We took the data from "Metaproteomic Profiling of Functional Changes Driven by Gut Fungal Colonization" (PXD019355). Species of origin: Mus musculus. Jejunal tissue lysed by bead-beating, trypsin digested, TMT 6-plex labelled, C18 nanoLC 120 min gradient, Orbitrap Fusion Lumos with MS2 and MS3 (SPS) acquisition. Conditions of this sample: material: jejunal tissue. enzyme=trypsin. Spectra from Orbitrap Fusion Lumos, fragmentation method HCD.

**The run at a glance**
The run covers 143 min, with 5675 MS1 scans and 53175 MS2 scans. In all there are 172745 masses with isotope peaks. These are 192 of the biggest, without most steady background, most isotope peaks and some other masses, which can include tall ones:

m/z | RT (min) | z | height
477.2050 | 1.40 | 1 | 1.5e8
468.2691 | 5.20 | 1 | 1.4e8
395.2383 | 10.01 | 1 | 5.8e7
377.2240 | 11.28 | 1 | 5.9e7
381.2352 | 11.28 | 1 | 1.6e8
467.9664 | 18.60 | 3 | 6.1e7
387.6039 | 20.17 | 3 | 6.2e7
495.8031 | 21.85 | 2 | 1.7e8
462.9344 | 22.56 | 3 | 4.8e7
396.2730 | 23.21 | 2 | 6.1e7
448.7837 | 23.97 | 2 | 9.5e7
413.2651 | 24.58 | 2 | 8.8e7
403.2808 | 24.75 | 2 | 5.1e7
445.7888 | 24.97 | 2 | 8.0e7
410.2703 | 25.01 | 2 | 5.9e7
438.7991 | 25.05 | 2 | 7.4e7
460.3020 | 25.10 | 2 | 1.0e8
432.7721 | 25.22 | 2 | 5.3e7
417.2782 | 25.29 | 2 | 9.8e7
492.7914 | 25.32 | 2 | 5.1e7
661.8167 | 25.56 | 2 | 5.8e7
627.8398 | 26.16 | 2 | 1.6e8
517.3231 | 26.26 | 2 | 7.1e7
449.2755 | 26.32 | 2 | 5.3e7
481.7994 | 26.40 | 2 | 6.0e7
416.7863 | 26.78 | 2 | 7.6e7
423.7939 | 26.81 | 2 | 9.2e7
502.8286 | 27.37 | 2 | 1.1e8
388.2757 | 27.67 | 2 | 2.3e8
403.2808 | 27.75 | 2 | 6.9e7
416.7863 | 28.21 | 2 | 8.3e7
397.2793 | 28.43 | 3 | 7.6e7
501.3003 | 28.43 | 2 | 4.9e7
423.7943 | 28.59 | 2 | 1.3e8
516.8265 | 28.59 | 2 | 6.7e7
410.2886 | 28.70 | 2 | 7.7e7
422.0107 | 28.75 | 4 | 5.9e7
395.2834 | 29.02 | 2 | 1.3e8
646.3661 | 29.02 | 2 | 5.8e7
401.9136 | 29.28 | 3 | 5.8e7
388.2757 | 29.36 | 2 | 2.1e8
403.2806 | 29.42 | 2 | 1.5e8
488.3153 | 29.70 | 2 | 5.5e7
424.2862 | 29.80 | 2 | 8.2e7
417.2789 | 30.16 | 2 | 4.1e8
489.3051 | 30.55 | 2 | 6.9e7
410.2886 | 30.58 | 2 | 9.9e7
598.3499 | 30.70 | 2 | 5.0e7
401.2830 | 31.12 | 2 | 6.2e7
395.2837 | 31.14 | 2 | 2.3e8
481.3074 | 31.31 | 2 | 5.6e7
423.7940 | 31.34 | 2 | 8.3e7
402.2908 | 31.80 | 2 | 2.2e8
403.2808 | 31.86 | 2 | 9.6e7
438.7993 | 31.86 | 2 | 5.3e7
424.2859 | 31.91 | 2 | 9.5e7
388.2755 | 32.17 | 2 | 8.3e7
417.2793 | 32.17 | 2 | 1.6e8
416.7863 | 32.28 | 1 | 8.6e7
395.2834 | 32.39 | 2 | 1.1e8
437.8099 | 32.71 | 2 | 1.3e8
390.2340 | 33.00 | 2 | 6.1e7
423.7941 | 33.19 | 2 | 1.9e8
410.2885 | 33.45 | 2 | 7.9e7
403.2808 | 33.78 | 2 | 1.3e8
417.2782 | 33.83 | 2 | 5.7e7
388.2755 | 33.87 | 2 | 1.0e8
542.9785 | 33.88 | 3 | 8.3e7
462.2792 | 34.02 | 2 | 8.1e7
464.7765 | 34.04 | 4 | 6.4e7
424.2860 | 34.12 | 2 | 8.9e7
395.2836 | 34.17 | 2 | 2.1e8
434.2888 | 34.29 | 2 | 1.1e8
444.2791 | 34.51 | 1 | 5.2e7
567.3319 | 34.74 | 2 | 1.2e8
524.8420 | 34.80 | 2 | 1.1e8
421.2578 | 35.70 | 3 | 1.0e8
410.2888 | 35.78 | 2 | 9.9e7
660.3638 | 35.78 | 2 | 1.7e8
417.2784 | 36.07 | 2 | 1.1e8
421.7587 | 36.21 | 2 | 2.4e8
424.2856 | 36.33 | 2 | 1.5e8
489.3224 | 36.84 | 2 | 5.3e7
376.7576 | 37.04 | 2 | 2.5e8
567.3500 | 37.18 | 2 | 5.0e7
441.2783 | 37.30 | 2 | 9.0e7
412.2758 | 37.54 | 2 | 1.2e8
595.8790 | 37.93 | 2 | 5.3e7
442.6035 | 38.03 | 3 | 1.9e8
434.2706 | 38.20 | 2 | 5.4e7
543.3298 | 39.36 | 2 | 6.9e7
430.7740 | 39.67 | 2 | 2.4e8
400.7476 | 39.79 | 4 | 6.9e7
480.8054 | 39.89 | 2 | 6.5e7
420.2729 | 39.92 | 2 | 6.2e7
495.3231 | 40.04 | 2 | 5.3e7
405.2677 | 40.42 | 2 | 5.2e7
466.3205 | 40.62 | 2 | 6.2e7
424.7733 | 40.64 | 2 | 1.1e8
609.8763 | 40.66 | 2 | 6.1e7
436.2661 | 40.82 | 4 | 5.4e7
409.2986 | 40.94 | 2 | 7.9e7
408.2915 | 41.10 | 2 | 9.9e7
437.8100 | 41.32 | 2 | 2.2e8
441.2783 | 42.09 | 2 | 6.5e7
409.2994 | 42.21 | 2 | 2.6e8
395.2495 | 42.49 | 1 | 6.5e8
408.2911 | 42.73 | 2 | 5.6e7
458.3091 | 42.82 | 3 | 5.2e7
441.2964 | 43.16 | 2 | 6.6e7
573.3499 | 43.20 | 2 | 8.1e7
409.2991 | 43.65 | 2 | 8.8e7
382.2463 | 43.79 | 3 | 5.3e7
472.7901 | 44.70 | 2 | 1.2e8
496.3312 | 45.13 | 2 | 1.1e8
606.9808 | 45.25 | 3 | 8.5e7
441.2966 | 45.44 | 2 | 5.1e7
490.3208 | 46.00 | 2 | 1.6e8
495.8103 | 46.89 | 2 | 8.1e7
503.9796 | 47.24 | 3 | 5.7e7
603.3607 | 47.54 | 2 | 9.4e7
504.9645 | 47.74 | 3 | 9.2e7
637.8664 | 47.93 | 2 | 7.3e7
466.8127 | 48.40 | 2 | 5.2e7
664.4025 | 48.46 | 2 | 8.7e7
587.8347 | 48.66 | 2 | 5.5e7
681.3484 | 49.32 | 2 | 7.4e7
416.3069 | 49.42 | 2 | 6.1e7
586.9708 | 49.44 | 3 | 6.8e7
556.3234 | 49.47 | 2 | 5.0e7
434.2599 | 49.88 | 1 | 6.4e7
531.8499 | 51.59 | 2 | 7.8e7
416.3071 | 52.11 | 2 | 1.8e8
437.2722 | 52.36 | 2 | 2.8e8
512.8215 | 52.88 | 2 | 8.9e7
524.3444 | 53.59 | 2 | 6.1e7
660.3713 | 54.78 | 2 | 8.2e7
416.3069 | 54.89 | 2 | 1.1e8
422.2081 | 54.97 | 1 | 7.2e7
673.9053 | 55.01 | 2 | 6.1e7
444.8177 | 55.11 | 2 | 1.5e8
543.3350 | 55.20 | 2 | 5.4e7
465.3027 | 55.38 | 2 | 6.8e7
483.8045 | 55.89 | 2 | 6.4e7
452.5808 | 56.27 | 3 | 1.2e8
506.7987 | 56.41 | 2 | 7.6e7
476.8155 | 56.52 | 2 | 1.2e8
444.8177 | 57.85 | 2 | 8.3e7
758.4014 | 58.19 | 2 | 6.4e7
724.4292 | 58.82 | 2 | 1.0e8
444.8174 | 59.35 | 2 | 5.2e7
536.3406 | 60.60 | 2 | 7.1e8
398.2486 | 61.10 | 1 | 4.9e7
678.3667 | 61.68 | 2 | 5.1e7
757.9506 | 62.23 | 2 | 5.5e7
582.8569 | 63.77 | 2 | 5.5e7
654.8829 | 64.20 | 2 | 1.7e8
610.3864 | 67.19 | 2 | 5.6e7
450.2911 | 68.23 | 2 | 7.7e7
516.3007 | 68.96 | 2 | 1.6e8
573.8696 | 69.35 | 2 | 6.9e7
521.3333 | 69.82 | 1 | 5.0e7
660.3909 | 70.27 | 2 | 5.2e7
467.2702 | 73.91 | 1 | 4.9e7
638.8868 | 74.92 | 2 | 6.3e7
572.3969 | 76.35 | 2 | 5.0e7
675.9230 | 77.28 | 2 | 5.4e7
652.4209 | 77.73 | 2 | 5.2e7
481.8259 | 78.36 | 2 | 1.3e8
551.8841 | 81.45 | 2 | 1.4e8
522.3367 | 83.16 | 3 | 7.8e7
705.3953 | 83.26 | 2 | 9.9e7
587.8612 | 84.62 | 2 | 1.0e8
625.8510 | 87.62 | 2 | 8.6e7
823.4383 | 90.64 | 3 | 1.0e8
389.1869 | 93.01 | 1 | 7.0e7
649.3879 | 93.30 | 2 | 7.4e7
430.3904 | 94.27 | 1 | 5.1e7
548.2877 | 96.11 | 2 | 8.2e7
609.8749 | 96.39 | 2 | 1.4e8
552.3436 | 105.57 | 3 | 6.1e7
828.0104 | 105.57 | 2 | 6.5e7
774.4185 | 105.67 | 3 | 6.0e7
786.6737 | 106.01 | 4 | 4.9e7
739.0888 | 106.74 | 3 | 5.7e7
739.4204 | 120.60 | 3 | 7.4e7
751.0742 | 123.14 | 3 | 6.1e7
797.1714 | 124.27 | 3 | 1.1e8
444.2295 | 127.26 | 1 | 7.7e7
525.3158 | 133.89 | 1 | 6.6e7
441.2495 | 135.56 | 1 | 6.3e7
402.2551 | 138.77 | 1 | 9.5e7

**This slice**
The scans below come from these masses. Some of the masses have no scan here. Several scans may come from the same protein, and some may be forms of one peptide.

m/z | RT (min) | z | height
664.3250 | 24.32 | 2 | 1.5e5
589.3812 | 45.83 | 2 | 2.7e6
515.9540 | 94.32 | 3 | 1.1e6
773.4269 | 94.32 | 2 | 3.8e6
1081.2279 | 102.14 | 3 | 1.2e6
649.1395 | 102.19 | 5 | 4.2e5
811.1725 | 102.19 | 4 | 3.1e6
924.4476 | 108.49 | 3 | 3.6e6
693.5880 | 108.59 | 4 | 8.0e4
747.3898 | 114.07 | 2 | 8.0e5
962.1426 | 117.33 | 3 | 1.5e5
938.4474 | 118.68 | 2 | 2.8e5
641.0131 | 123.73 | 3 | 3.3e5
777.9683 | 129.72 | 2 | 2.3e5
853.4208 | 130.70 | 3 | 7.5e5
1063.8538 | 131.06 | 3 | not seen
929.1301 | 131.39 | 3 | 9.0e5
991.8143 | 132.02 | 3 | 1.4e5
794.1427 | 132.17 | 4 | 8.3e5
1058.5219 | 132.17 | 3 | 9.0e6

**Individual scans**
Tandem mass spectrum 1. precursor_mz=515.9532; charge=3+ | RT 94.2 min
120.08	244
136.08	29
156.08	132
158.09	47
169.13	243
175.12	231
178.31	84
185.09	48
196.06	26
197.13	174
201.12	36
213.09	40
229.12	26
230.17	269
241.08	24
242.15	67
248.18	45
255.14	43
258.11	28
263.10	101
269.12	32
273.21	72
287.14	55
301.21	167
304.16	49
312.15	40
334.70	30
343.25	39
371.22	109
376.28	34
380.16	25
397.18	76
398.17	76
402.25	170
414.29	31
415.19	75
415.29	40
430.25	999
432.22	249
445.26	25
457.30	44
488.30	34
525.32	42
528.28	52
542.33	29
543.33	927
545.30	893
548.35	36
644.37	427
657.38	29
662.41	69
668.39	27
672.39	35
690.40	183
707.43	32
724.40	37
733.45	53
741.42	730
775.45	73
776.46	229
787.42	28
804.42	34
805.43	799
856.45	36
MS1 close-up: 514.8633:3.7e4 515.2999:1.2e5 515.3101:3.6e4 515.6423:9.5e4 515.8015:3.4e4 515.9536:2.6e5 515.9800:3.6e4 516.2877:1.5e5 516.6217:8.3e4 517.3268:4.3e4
Peak identities:
mz,ion
175.12,y1
304.16,y2
432.22,y3
545.30,y4
644.37,y5
741.42,y6
371.22,y6(2+)
856.45,y7
301.21,b1
430.25,b2
543.33,b3
690.40,b4
805.43,b5
158.09,y1-17
287.14,y2-17
415.19,y3-17
528.28,y4-17
724.40,y6-17
525.32,b3-18
672.39,b4-18
787.42,b5-18
273.21,a1
402.25,a2
662.41,a4
169.13,internal PV-28
185.09,internal DP-28
197.13,internal PV
213.09,internal DP
242.15,internal IQ
258.11,internal QE
263.10,internal FD
312.15,internal DPV
120.08,immonium F
230.17,cleaved tag
Top hit: (+229.16)-AELFDPVIQER
Certainty: 99%
Source protein: Creatine kinase U-type, mitochondrial (Ckmt1, P30275)

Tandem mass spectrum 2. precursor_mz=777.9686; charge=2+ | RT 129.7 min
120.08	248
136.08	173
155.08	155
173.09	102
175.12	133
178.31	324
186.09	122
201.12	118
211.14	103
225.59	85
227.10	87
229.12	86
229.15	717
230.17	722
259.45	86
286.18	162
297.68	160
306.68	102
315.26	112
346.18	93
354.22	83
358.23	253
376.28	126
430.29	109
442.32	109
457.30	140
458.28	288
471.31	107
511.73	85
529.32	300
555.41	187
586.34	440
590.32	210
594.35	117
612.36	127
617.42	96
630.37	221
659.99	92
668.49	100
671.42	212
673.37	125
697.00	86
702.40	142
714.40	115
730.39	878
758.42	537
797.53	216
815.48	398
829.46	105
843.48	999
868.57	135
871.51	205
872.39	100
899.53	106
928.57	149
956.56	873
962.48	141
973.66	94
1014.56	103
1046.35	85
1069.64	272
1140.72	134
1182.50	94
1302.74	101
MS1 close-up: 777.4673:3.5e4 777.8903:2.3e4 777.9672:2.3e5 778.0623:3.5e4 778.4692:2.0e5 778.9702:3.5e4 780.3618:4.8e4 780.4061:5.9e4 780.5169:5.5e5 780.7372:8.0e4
Peak identities:
mz,ion
229.15,y2
286.18,y3
358.23,b1
471.31,b2
586.34,b3
673.37,b4
730.39,b5
843.48,b6
956.56,b7
1069.64,b8
211.14,y2-18
702.40,a5
815.48,a6
928.57,a7
230.17,cleaved tag
Top hit: (+229.16)-QLDSGLLLVTGPL
Certainty: 99%
Source protein: Large ribosomal subunit protein eL6 (Rpl6, P47911)

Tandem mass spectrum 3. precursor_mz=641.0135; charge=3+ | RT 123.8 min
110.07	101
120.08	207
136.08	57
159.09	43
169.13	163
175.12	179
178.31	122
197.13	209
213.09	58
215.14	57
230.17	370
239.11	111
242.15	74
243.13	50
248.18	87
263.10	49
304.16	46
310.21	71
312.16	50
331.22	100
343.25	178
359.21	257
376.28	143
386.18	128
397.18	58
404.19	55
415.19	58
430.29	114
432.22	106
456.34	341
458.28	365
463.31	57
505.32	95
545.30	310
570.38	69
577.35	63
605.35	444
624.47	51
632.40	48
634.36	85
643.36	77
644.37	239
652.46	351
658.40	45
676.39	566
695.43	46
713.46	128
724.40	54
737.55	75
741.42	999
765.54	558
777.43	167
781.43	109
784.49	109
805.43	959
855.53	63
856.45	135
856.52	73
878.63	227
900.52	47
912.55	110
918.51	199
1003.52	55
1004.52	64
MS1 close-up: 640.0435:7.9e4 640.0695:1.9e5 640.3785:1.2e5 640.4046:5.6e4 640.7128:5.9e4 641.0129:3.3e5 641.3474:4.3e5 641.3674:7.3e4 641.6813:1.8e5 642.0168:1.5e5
Compared with scan 1, this peptide measures about 375.18 Da heavier. The peaks in common include scan 1's y1, y2, y3, y4, y5, y6 and y7. Moved by the same mass: that scan's b1 to 676.39 (b4 here), b2 to 805.43 (b5 here), b3 to 918.51 (b6 here).
Peak identities:
mz,ion
175.12,y1
304.16,y2
432.22,y3
545.30,y4
644.37,y5
741.42,y6
856.45,y7
1003.52,y8
359.21,b1
458.28,b2
605.35,b3
676.39,b4
805.43,b5
918.51,b6
415.19,y3-17
724.40,y6-17
331.22,a1
430.29,a2
577.35,a3
777.43,a5
169.13,internal PV-28
197.13,internal PV
213.09,internal DP
215.14,internal EL-28
242.15,internal IQ
243.13,internal EL
263.10,internal FD
310.21,internal PVI
312.16,internal DPV
120.08,immonium F
230.17,cleaved tag
1004.52,y8 iso1
Top hit: (+229.16)-EVFAELFDPVIQER
Certainty: 99%
Source protein: Creatine kinase U-type, mitochondrial (Ckmt1, P30275)

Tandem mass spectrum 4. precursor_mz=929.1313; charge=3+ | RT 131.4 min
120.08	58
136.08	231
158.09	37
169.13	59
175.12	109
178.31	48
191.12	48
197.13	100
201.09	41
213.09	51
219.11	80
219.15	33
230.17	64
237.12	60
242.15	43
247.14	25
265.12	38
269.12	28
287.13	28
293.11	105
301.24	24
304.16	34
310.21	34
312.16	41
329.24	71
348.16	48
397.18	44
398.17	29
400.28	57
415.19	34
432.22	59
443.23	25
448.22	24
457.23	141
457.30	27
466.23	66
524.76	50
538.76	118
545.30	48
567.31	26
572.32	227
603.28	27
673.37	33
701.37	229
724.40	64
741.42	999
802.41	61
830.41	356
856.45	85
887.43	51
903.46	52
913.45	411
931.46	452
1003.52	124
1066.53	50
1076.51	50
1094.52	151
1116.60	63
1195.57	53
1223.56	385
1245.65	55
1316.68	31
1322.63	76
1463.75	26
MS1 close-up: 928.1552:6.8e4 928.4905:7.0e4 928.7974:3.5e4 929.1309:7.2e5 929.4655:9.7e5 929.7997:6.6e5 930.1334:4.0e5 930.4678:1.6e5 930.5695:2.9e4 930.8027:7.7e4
Compared with scan 3, this peptide measures about 864.35 Da heavier. The peaks in common include scan 3's y1, y2, y3, y4, y6, y7 and y8. Moved by the same mass: that scan's b1 to 1223.56 (b9 here), b2 to 1322.63 (b10 here).
Peak identities:
mz,ion
175.12,y1
304.16,y2
432.22,y3
545.30,y4
741.42,y6
856.45,y7
1003.52,y8
1116.60,y9
1245.65,y10
1316.68,y11
1463.75,y12
329.24,b1
400.28,b2
457.30,b3
572.32,b4
701.37,b5
830.41,b6
931.46,b7
1094.52,b8
1223.56,b9
1322.63,b10
158.09,y1-17
287.13,y2-17
415.19,y3-17
724.40,y6-17
913.45,b7-18
1076.51,b8-18
301.24,a1
673.37,a5
802.41,a6
903.46,a7
1066.53,a8
1195.57,a9
169.13,internal PV-28
191.12,internal FA-28
197.13,internal PV
201.09,internal AE
213.09,internal DP
219.11,internal FA
219.15,internal VF-28
237.12,internal TY-28
242.15,internal IQ
247.14,internal VF
265.12,internal TY
293.11,internal YE
310.21,internal PVI
312.16,internal DPV
348.16,internal FAE
567.31,internal PVIQE
120.08,immonium F
136.08,immonium Y
230.17,cleaved tag
Top hit: (+229.16)-VAGDEETYEVFAELFDPVIQER
Certainty: 99%
Source protein: Creatine kinase U-type, mitochondrial (Ckmt1, P30275)

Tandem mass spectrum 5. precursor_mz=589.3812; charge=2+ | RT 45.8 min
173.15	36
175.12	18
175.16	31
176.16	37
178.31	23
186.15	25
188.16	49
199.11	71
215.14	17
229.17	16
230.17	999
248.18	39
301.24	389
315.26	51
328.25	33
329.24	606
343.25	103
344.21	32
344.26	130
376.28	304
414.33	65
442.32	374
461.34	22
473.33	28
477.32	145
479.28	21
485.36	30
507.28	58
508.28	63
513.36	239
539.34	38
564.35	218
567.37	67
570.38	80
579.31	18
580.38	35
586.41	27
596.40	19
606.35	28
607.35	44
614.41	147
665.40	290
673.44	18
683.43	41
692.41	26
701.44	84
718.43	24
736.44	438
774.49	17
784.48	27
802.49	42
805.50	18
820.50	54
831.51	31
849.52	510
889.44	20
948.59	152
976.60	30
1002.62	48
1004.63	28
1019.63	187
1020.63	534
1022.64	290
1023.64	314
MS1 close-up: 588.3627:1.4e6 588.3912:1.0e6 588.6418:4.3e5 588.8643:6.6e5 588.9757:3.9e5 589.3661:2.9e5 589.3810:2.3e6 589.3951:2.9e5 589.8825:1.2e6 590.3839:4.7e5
Peak identities:
mz,ion
376.28,y1
477.32,y2
564.35,y3
665.40,y4
736.44,y5
849.52,y6
329.24,b1
442.32,b2
513.36,b3
614.41,b4
701.44,b5
802.49,b6
718.43,y5-18
831.51,y6-18
596.40,b4-18
683.43,b5-18
784.48,b6-18
301.24,a1
414.33,a2
485.36,a3
586.41,a4
673.44,a5
774.49,a6
580.38,parent-18(2+)
230.17,cleaved tag
Top hit: (+229.16)-VIATSTK(+229.16)
Certainty: 99%
Source protein: Large ribosomal subunit protein eL6 (Rpl6, P47911) (or a close relative)

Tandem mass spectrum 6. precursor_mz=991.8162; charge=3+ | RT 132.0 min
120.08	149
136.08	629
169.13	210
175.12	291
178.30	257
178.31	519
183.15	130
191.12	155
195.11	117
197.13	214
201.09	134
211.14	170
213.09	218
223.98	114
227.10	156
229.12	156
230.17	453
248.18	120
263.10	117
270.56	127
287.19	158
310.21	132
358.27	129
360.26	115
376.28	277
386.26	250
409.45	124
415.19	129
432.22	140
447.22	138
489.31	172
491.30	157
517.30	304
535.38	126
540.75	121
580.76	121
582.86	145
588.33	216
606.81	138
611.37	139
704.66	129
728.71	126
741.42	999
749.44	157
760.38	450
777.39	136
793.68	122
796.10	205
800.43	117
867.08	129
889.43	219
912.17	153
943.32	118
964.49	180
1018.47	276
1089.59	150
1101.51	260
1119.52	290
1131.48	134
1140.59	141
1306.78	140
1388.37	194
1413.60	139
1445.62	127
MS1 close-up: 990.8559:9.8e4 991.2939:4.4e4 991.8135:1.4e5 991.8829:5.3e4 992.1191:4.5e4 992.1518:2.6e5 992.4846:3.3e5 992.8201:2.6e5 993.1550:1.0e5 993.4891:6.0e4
Relative to scan 4, the neutral mass is about 188.05 Da heavier. Shared peaks include that scan's y1, y3 and y6. Moved by the same mass: that scan's b1 to 517.30 (b3 here), b2 to 588.33 (b4 here), b4 to 760.38 (b6 here), b5 to 889.43 (b7 here), b6 to 1018.47 (b8 here).
Peak identities:
mz,ion
175.12,y1
432.22,y3
741.42,y6
287.19,b1
517.30,b3
588.33,b4
760.38,b6
889.43,b7
1018.47,b8
1119.52,b9
415.19,y3-17
1101.51,b9-18
489.31,a3
310.21,internal PVI
447.22,internal EVFA
120.08,immonium F
136.08,immonium Y
230.17,cleaved tag
Top hit: (+229.16)-GMVAGDEETYEVFAELFDPVIQER
Certainty: 90%
Source protein: Creatine kinase U-type, mitochondrial (Ckmt1, P30275)

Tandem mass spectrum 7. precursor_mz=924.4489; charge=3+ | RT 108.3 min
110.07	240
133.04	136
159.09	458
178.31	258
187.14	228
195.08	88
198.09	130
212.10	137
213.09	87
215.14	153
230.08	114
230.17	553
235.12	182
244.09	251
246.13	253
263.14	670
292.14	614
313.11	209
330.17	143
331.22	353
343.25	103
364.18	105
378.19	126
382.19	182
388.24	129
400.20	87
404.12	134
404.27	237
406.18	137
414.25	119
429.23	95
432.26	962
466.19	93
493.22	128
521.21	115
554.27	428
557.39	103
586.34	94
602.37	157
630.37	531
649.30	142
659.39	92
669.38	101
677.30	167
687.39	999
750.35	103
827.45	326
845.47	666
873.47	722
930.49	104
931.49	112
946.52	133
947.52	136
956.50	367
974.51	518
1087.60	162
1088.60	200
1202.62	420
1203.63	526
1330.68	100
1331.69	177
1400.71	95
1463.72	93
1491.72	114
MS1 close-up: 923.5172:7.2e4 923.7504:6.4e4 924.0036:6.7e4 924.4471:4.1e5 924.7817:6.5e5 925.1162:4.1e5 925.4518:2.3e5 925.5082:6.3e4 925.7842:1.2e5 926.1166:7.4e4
Peak identities:
mz,ion
263.14,y2
400.20,y3
554.27,y5
331.22,b1
432.26,b2
630.37,b4
687.39,b5
873.47,b6
974.51,b7
1087.60,b8
1202.62,b9
1330.68,b10
382.19,y3-18
414.25,b2-18
669.38,b5-18
956.50,b7-18
404.27,a2
602.37,a4
659.39,a5
845.47,a6
946.52,a7
187.14,internal TL-28
212.10,internal NP
215.14,internal TL
230.08,internal DN
235.12,internal HP
244.09,internal DQ
292.14,internal PGH
330.17,internal TLD
404.12,internal DQC(+57.02)
406.18,internal NPGH
110.07,immonium H
133.04,immonium C(cam)
159.09,immonium W
230.17,cleaved tag
947.52,a7 iso1
1088.60,b8 iso1
1203.63,b9 iso1
Top hit: (+229.16)-TTPTGWTLDQC(+57.02)IQTGVDNPGHPF
Certainty: 99%
Source protein: Creatine kinase U-type, mitochondrial (Ckmt1, P30275)

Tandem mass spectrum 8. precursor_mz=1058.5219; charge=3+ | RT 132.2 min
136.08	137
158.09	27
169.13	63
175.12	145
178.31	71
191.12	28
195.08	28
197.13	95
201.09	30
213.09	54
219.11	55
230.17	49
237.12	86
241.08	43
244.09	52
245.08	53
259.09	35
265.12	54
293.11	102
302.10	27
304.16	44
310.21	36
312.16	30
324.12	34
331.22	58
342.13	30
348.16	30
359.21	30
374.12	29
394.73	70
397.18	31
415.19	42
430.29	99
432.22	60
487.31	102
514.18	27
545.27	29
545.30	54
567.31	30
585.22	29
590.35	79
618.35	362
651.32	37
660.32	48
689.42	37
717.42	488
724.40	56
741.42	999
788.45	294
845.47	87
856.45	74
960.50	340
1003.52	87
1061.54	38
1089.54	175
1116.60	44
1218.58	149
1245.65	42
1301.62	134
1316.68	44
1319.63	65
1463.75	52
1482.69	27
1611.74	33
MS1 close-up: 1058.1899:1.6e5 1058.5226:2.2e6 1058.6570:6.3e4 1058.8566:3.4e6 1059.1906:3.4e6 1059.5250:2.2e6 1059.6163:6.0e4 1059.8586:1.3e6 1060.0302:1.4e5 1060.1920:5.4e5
Compared with scan 6, the neutral mass is about 200.12 Da heavier. Shared peaks include that scan's y1, y3 and y6. Moved by the same mass: scan 6's b1 to 487.31 (b3 here), b3 to 717.42 (b5 here), b4 to 788.45 (b6 here), b6 to 960.50 (b8 here), b7 to 1089.54 (b9 here).
Peak identities:
mz,ion
175.12,y1
304.16,y2
432.22,y3
545.30,y4
741.42,y6
856.45,y7
1003.52,y8
1116.60,y9
1245.65,y10
1316.68,y11
1463.75,y12
331.22,b1
430.29,b2
487.31,b3
618.35,b4
717.42,b5
788.45,b6
845.47,b7
960.50,b8
1089.54,b9
1218.58,b10
1319.63,b11
1482.69,b12
1611.74,b13
158.09,y1-17
415.19,y3-17
724.40,y6-17
1301.62,b11-18
590.35,a4
689.42,a5
1061.54,a9
169.13,internal PV-28
191.12,internal FA-28
197.13,internal PV
201.09,internal AE
213.09,internal DP
219.11,internal FA
237.12,internal TY-28
241.08,internal EE-18
244.09,internal AGD
245.08,internal DE
259.09,internal EE
265.12,internal TY
293.11,internal YE
302.10,internal GDE
310.21,internal PVI
312.16,internal DPV
348.16,internal FAE
374.12,internal DEE
567.31,internal PVIQE
136.08,immonium Y
230.17,cleaved tag
Top hit: (+229.16)-TVGMVAGDEETYEVFAELFDPVIQER
Certainty: 99%
Source protein: Creatine kinase U-type, mitochondrial (Ckmt1, P30275)

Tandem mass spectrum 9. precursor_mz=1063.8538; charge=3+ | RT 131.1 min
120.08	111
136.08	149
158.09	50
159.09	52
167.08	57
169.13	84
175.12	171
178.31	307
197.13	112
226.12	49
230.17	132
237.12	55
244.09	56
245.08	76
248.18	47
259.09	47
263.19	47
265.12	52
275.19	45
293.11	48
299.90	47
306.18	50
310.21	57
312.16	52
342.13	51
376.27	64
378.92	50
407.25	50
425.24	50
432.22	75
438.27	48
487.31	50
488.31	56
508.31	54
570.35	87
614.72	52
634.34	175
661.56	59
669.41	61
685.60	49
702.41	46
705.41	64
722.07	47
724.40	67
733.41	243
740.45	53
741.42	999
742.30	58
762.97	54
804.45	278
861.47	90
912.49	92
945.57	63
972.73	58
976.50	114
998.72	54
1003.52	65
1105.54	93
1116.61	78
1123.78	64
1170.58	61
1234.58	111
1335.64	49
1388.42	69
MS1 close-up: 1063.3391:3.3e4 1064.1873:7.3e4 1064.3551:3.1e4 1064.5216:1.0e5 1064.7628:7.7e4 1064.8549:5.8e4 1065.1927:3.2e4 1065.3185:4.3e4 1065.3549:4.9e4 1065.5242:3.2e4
Against scan 8, this peptide measures about 16.00 Da heavier. Shared peaks include scan 8's b3, y1, y3, y6, y8 and y9. Shifted by that mass: that scan's b4 to 634.34, b5 to 733.41, b6 to 804.45, b7 to 861.47, b8 to 976.50.
Peak identities:
mz,ion
175.12,y1
432.22,y3
741.42,y6
1003.52,y8
1116.61,y9
487.31,b3
634.34,b4
733.41,b5
804.45,b6
861.47,b7
976.50,b8
1105.54,b9
1234.58,b10
1335.64,b11
158.09,y1-17
724.40,y6-17
570.35,b4-64
669.41,b5-64
740.45,b6-64
912.49,b8-64
1170.58,b10-64
705.41,a5
169.13,internal PV-28
197.13,internal PV
237.12,internal TY-28
244.09,internal AGD
245.08,internal DE
259.09,internal EE
265.12,internal TY
293.11,internal YE
310.21,internal PVI
312.16,internal DPV
425.24,internal DPVI
438.27,internal PVIQ
120.08,immonium F
136.08,immonium Y
230.17,cleaved tag
Top hit: (+229.16)-TVGM(+15.99)VAGDEETYEVFAELFDPVIQER
Certainty: 99%
Source protein: Creatine kinase U-type, mitochondrial (Ckmt1, P30275)

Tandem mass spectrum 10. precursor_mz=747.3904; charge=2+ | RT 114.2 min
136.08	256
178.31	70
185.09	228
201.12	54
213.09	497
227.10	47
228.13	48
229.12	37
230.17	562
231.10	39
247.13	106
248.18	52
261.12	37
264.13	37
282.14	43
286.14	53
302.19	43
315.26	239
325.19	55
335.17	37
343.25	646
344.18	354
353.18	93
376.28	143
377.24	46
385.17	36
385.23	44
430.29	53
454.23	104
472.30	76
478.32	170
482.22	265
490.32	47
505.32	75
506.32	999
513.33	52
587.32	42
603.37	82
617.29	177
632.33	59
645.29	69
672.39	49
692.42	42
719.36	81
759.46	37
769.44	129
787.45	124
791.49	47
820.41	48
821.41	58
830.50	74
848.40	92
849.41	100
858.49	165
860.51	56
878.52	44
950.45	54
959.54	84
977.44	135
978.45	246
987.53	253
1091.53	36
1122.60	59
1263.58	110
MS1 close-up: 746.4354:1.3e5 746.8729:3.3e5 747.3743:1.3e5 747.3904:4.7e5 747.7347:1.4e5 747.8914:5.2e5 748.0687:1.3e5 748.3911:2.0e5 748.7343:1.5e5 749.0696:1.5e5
Peak identities:
mz,ion
247.13,y2
344.18,y3
343.25,b1
506.32,b2
603.37,b3
787.45,b5
858.49,b6
987.53,b7
229.12,y2-18
769.44,b5-18
315.26,a1
478.32,a2
759.46,a5
830.50,a6
959.54,a7
185.09,internal PS
213.09,internal PD
261.12,internal YP
264.13,internal PPS-18
282.14,internal PPS
353.18,internal PPSA
385.17,internal PSAE
482.22,internal PPSAE
645.29,internal PPSAEY
136.08,immonium Y
230.17,cleaved tag
Top hit: (+229.16)-LYPPSAEYPDL
Certainty: 99%
Source protein: Creatine kinase U-type, mitochondrial (Ckmt1, P30275)

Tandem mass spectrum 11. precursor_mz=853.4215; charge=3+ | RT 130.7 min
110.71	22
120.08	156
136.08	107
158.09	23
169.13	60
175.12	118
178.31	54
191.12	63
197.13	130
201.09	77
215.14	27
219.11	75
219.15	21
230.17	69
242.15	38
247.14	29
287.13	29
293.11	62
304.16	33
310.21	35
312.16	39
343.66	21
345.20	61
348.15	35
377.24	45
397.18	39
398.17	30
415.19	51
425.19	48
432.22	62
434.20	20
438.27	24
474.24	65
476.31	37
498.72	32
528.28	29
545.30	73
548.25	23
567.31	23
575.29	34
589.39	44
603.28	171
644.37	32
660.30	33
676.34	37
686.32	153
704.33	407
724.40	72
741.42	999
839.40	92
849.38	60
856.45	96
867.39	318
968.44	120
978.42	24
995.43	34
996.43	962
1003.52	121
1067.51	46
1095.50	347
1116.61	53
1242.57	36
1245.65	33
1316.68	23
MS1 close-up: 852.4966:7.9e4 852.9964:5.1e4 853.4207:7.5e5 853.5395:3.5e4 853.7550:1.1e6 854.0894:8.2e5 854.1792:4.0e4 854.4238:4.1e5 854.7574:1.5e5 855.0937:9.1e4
Against scan 4, the neutral mass is about 227.13 Da lighter. Shared peaks include that scan's y3, y4, y6, y7, y8, y9, y10 and y11. Shifted by that mass: scan 4's b4 to 345.20 (b1 here), b5 to 474.24 (b2 here), b6 to 603.28 (b3 here), b7 to 704.33 (b4 here), b8 to 867.39 (b5 here).
Peak identities:
mz,ion
175.12,y1
304.16,y2
432.22,y3
545.30,y4
644.37,y5
741.42,y6
856.45,y7
1003.52,y8
1116.61,y9
1245.65,y10
1316.68,y11
345.20,b1
474.24,b2
603.28,b3
704.33,b4
867.39,b5
996.43,b6
1095.50,b7
1242.57,b8
158.09,y1-17
287.13,y2-17
415.19,y3-17
528.28,y4-17
724.40,y6-17
686.32,b4-18
849.38,b5-18
978.42,b6-18
575.29,a3
676.34,a4
839.40,a5
968.44,a6
1067.51,a7
169.13,internal PV-28
191.12,internal FA-28
197.13,internal PV
201.09,internal AE
219.11,internal FA
219.15,internal VF-28
242.15,internal IQ
247.14,internal VF
293.11,internal YE
310.21,internal PVI
312.16,internal DPV
348.15,internal FAE
438.27,internal PVIQ
567.31,internal PVIQE
120.08,immonium F
136.08,immonium Y
230.17,cleaved tag
Top hit: (+229.16)-DEETYEVFAELFDPVIQER
Certainty: 99%
Source protein: Creatine kinase U-type, mitochondrial (Ckmt1, P30275)

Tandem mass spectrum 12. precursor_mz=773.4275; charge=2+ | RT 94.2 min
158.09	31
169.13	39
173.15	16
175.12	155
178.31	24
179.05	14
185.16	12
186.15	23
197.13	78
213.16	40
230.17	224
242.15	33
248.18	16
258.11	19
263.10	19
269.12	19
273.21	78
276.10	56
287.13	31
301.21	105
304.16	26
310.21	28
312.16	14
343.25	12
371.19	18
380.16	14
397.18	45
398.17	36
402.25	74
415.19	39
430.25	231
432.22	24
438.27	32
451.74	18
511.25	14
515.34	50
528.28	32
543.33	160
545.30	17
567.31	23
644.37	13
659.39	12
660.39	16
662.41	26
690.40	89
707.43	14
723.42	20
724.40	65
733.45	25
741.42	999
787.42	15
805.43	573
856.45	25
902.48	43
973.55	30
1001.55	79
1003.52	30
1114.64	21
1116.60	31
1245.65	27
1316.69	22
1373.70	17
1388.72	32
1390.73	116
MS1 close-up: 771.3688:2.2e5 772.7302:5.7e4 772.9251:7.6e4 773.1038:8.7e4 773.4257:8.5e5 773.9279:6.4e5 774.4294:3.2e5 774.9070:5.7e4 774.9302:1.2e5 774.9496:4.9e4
The same neutral mass as scan 1, in a different charge state and at about the same time. The peaks in common include that scan's b5, y1, y2, y3, y4, y5, y6 and y7.
Peak identities:
mz,ion
175.12,y1
304.16,y2
432.22,y3
545.30,y4
644.37,y5
741.42,y6
856.45,y7
1003.52,y8
1116.60,y9
1245.65,y10
301.21,b1
430.25,b2
543.33,b3
690.40,b4
805.43,b5
902.48,b6
1001.55,b7
1114.64,b8
158.09,y1-17
287.13,y2-17
415.19,y3-17
528.28,y4-17
723.42,y6-18
724.40,y6-17
787.42,b5-18
273.21,a1
402.25,a2
515.34,a3
662.41,a4
973.55,a7
169.13,internal PV-28
185.16,internal VI-28
197.13,internal PV
213.16,internal VI
242.15,internal IQ
258.11,internal QE
263.10,internal FD
310.21,internal PVI
312.16,internal DPV
371.19,internal IQE
438.27,internal PVIQ
567.31,internal PVIQE
230.17,cleaved tag
Top hit: (+229.16)-AELFDPVIQER
Certainty: 99%
Source protein: Creatine kinase U-type, mitochondrial (Ckmt1, P30275)

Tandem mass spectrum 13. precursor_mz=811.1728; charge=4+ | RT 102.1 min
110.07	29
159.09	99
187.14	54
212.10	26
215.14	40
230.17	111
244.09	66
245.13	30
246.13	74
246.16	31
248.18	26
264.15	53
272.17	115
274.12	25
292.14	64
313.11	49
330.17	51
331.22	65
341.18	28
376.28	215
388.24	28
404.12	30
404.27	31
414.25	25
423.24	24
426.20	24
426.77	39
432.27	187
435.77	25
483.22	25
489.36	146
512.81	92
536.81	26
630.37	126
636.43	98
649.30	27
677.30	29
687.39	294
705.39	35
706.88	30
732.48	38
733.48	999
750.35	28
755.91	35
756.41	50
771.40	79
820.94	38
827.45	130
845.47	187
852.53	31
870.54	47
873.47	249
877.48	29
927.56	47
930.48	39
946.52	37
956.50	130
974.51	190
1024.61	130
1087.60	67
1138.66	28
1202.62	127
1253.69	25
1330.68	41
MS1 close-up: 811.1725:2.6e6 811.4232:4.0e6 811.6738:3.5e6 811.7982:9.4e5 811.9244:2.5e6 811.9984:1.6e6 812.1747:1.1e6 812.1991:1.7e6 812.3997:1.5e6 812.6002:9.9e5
Compared with scan 7, the neutral mass is about 470.34 Da heavier. The peaks in common include that scan's b2, b4, b5, b6, b7, b8, b9 and b10. Moved by the same mass: scan 7's y2 to 733.48 (y4 here), y3 to 870.54 (y5 here), y5 to 1024.61 (y7 here).
Peak identities:
mz,ion
376.28,y1
489.36,y2
636.43,y3
733.48,y4
870.54,y5
435.77,y5(2+)
927.56,y6
1024.61,y7
512.81,y7(2+)
1138.66,y8
1253.69,y9
705.39,y11(2+)
755.91,y12(2+)
956.50,y15(2+)
331.22,b1
432.27,b2
630.37,b4
687.39,b5
873.47,b6
974.51,b7
1087.60,b8
1202.62,b9
1330.68,b10
414.25,b2-18
404.27,a2
845.47,a6
946.52,a7
187.14,internal TL-28
212.10,internal NP
215.14,internal TL
244.09,internal DQ
245.13,internal PF
246.13,internal C(+57.02)I-28
274.12,internal C(+57.02)I
292.14,internal PGH
330.17,internal TLD
404.12,internal DQC(+57.02)
426.20,internal VDNP
110.07,immonium H
159.09,immonium W
230.17,cleaved tag
756.41,y12(2+) iso1
Top hit: (+229.16)-TTPTGWTLDQC(+57.02)IQTGVDNPGHPFIK(+229.16)
Certainty: 99%
Source protein: Creatine kinase U-type, mitochondrial (Ckmt1, P30275)

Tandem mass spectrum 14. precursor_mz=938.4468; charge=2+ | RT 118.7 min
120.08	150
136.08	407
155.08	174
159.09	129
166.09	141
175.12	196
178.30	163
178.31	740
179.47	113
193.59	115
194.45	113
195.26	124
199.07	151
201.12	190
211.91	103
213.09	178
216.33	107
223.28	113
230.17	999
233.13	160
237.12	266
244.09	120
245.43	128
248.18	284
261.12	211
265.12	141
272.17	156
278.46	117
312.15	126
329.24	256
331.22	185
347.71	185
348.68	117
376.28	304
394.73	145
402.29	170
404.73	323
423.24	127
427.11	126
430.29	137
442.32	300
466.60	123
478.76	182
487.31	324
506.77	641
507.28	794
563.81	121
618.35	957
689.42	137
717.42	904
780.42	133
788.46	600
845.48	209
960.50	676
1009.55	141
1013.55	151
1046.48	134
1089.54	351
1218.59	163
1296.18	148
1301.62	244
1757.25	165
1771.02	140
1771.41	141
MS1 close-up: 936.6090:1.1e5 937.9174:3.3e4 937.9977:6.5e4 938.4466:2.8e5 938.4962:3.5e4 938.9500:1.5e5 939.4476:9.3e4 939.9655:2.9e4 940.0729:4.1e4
Against scan 8, this peptide measures about 1297.66 Da lighter. Recurring here: scan 8's b3, b4, b5, b6, b7, b8, b9 and b10. Moved by the same mass: that scan's y12 to 166.09 (y1 here).
Peak identities:
mz,ion
166.09,y1
331.22,b1
430.29,b2
487.31,b3
618.35,b4
717.42,b5
788.46,b6
845.48,b7
960.50,b8
1089.54,b9
1218.59,b10
1301.62,b11-18
402.29,a2
689.42,a5
244.09,internal AGD
120.08,immonium F
136.08,immonium Y
230.17,cleaved tag
Top hit: (+229.16)-TVGMVAGDEETYEVF
Certainty: 99%
Source protein: Creatine kinase U-type, mitochondrial (Ckmt1, P30275)

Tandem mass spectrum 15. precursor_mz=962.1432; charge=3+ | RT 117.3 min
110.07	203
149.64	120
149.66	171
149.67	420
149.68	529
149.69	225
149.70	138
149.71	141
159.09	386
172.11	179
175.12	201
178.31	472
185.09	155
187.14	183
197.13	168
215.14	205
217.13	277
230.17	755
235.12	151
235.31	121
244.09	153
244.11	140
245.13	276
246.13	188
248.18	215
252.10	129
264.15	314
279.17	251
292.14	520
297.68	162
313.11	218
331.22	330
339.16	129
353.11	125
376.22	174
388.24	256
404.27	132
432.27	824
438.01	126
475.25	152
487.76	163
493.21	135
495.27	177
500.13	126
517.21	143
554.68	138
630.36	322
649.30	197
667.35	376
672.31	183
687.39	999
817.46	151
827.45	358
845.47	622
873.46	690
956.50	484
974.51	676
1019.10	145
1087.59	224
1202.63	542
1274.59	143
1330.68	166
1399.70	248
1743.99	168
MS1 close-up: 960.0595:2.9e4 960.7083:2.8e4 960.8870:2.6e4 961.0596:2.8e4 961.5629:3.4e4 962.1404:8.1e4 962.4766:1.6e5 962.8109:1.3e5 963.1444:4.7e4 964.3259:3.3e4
Against scan 7, this peptide measures about 113.08 Da heavier. The peaks in common include that scan's b2, b4, b5, b6, b7, b8, b9 and b10. Shifted by that mass: scan 7's y2 to 376.22 (y3 here), y5 to 667.35 (y6 here).
Peak identities:
mz,ion
279.17,y2
376.22,y3
667.35,y6
331.22,b1
432.27,b2
630.36,b4
687.39,b5
873.46,b6
974.51,b7
1087.59,b8
1202.63,b9
1330.68,b10
495.27,y4-18
956.50,b7-18
404.27,a2
845.47,a6
292.14,internal PGH
110.07,immonium H
159.09,immonium W
230.17,cleaved tag
Top hit: (+229.16)-TTPTGWTLDQC(+57.02)IQTGVDNPGHPFI
Certainty: 99%
Source protein: Creatine kinase U-type, mitochondrial (Ckmt1, P30275)

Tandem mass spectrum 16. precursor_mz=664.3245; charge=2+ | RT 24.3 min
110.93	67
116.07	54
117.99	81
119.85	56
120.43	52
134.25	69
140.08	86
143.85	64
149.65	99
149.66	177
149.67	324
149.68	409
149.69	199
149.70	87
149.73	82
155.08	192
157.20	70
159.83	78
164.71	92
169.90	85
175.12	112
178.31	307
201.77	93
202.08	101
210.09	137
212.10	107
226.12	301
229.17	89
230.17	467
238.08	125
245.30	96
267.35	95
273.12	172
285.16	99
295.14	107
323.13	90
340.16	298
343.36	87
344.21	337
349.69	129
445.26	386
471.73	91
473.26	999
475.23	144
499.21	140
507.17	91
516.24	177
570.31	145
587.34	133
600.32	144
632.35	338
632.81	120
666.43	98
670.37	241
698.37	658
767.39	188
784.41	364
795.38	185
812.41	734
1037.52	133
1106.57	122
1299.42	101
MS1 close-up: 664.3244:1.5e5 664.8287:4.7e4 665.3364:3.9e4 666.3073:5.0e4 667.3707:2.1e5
Peak identities:
mz,ion
516.24,y6
344.21,b1
473.26,b2
570.31,b3
698.37,b4
812.41,b5
1037.52,b8
273.12,y3-18
499.21,y6-17
795.38,b5-17
445.26,a2
670.37,a4
784.41,a5
226.12,internal PGA
340.16,internal PQN
230.17,cleaved tag
Top hit: (+229.16)-NEPQNPGANSA
Certainty: 99%
Source protein: Ras-related protein Rab-5A (Rab5a, Q9CQD1)

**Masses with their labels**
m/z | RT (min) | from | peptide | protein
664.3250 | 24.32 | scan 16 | (+229.16)-NEPQNPGANSA | Rab5a
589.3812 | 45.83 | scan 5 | (+229.16)-VIATSTK(+229.16) | Rpl6 (or a close relative)
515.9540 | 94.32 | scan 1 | (+229.16)-AELFDPVIQER | Ckmt1
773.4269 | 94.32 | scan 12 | (+229.16)-AELFDPVIQER | Ckmt1
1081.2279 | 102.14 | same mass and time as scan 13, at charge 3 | (+229.16)-TTPTGWTLDQC(+57.02)IQTGVDNPGHPFIK(+229.16) | Ckmt1
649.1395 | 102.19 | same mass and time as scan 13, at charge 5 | (+229.16)-TTPTGWTLDQC(+57.02)IQTGVDNPGHPFIK(+229.16) | Ckmt1
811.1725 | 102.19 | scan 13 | (+229.16)-TTPTGWTLDQC(+57.02)IQTGVDNPGHPFIK(+229.16) | Ckmt1
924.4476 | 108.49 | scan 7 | (+229.16)-TTPTGWTLDQC(+57.02)IQTGVDNPGHPF | Ckmt1
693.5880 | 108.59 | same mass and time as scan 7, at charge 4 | (+229.16)-TTPTGWTLDQC(+57.02)IQTGVDNPGHPF | Ckmt1
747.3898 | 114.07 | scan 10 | (+229.16)-LYPPSAEYPDL | Ckmt1
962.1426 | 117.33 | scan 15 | (+229.16)-TTPTGWTLDQC(+57.02)IQTGVDNPGHPFI | Ckmt1
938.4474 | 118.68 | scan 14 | (+229.16)-TVGMVAGDEETYEVF | Ckmt1
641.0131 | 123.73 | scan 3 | (+229.16)-EVFAELFDPVIQER | Ckmt1
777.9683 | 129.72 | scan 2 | (+229.16)-QLDSGLLLVTGPL | Rpl6
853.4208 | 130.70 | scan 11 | (+229.16)-DEETYEVFAELFDPVIQER | Ckmt1
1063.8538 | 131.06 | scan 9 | (+229.16)-TVGM(+15.99)VAGDEETYEVFAELFDPVIQER | Ckmt1
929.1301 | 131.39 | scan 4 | (+229.16)-VAGDEETYEVFAELFDPVIQER | Ckmt1
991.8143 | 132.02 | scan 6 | (+229.16)-GMVAGDEETYEVFAELFDPVIQER | Ckmt1
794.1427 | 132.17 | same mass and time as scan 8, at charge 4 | (+229.16)-TVGMVAGDEETYEVFAELFDPVIQER | Ckmt1
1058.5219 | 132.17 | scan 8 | (+229.16)-TVGMVAGDEETYEVFAELFDPVIQER | Ckmt1

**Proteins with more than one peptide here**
- Scans 1, 3, 4, 6, 7, 8, 9, 10, 11, 12, 13, 14 and 15: 11 peptides of Creatine kinase U-type, mitochondrial (Ckmt1, P30275). These scans cover residues 47-57 and 80-130 of its 418 residues.
- Scans 2 and 5: 2 peptides of Large ribosomal subunit protein eL6 (Rpl6, P47911). These scans cover residues 175-187 and 202-208 of its 296 residues. 1 of the peptides could also come from a close relative.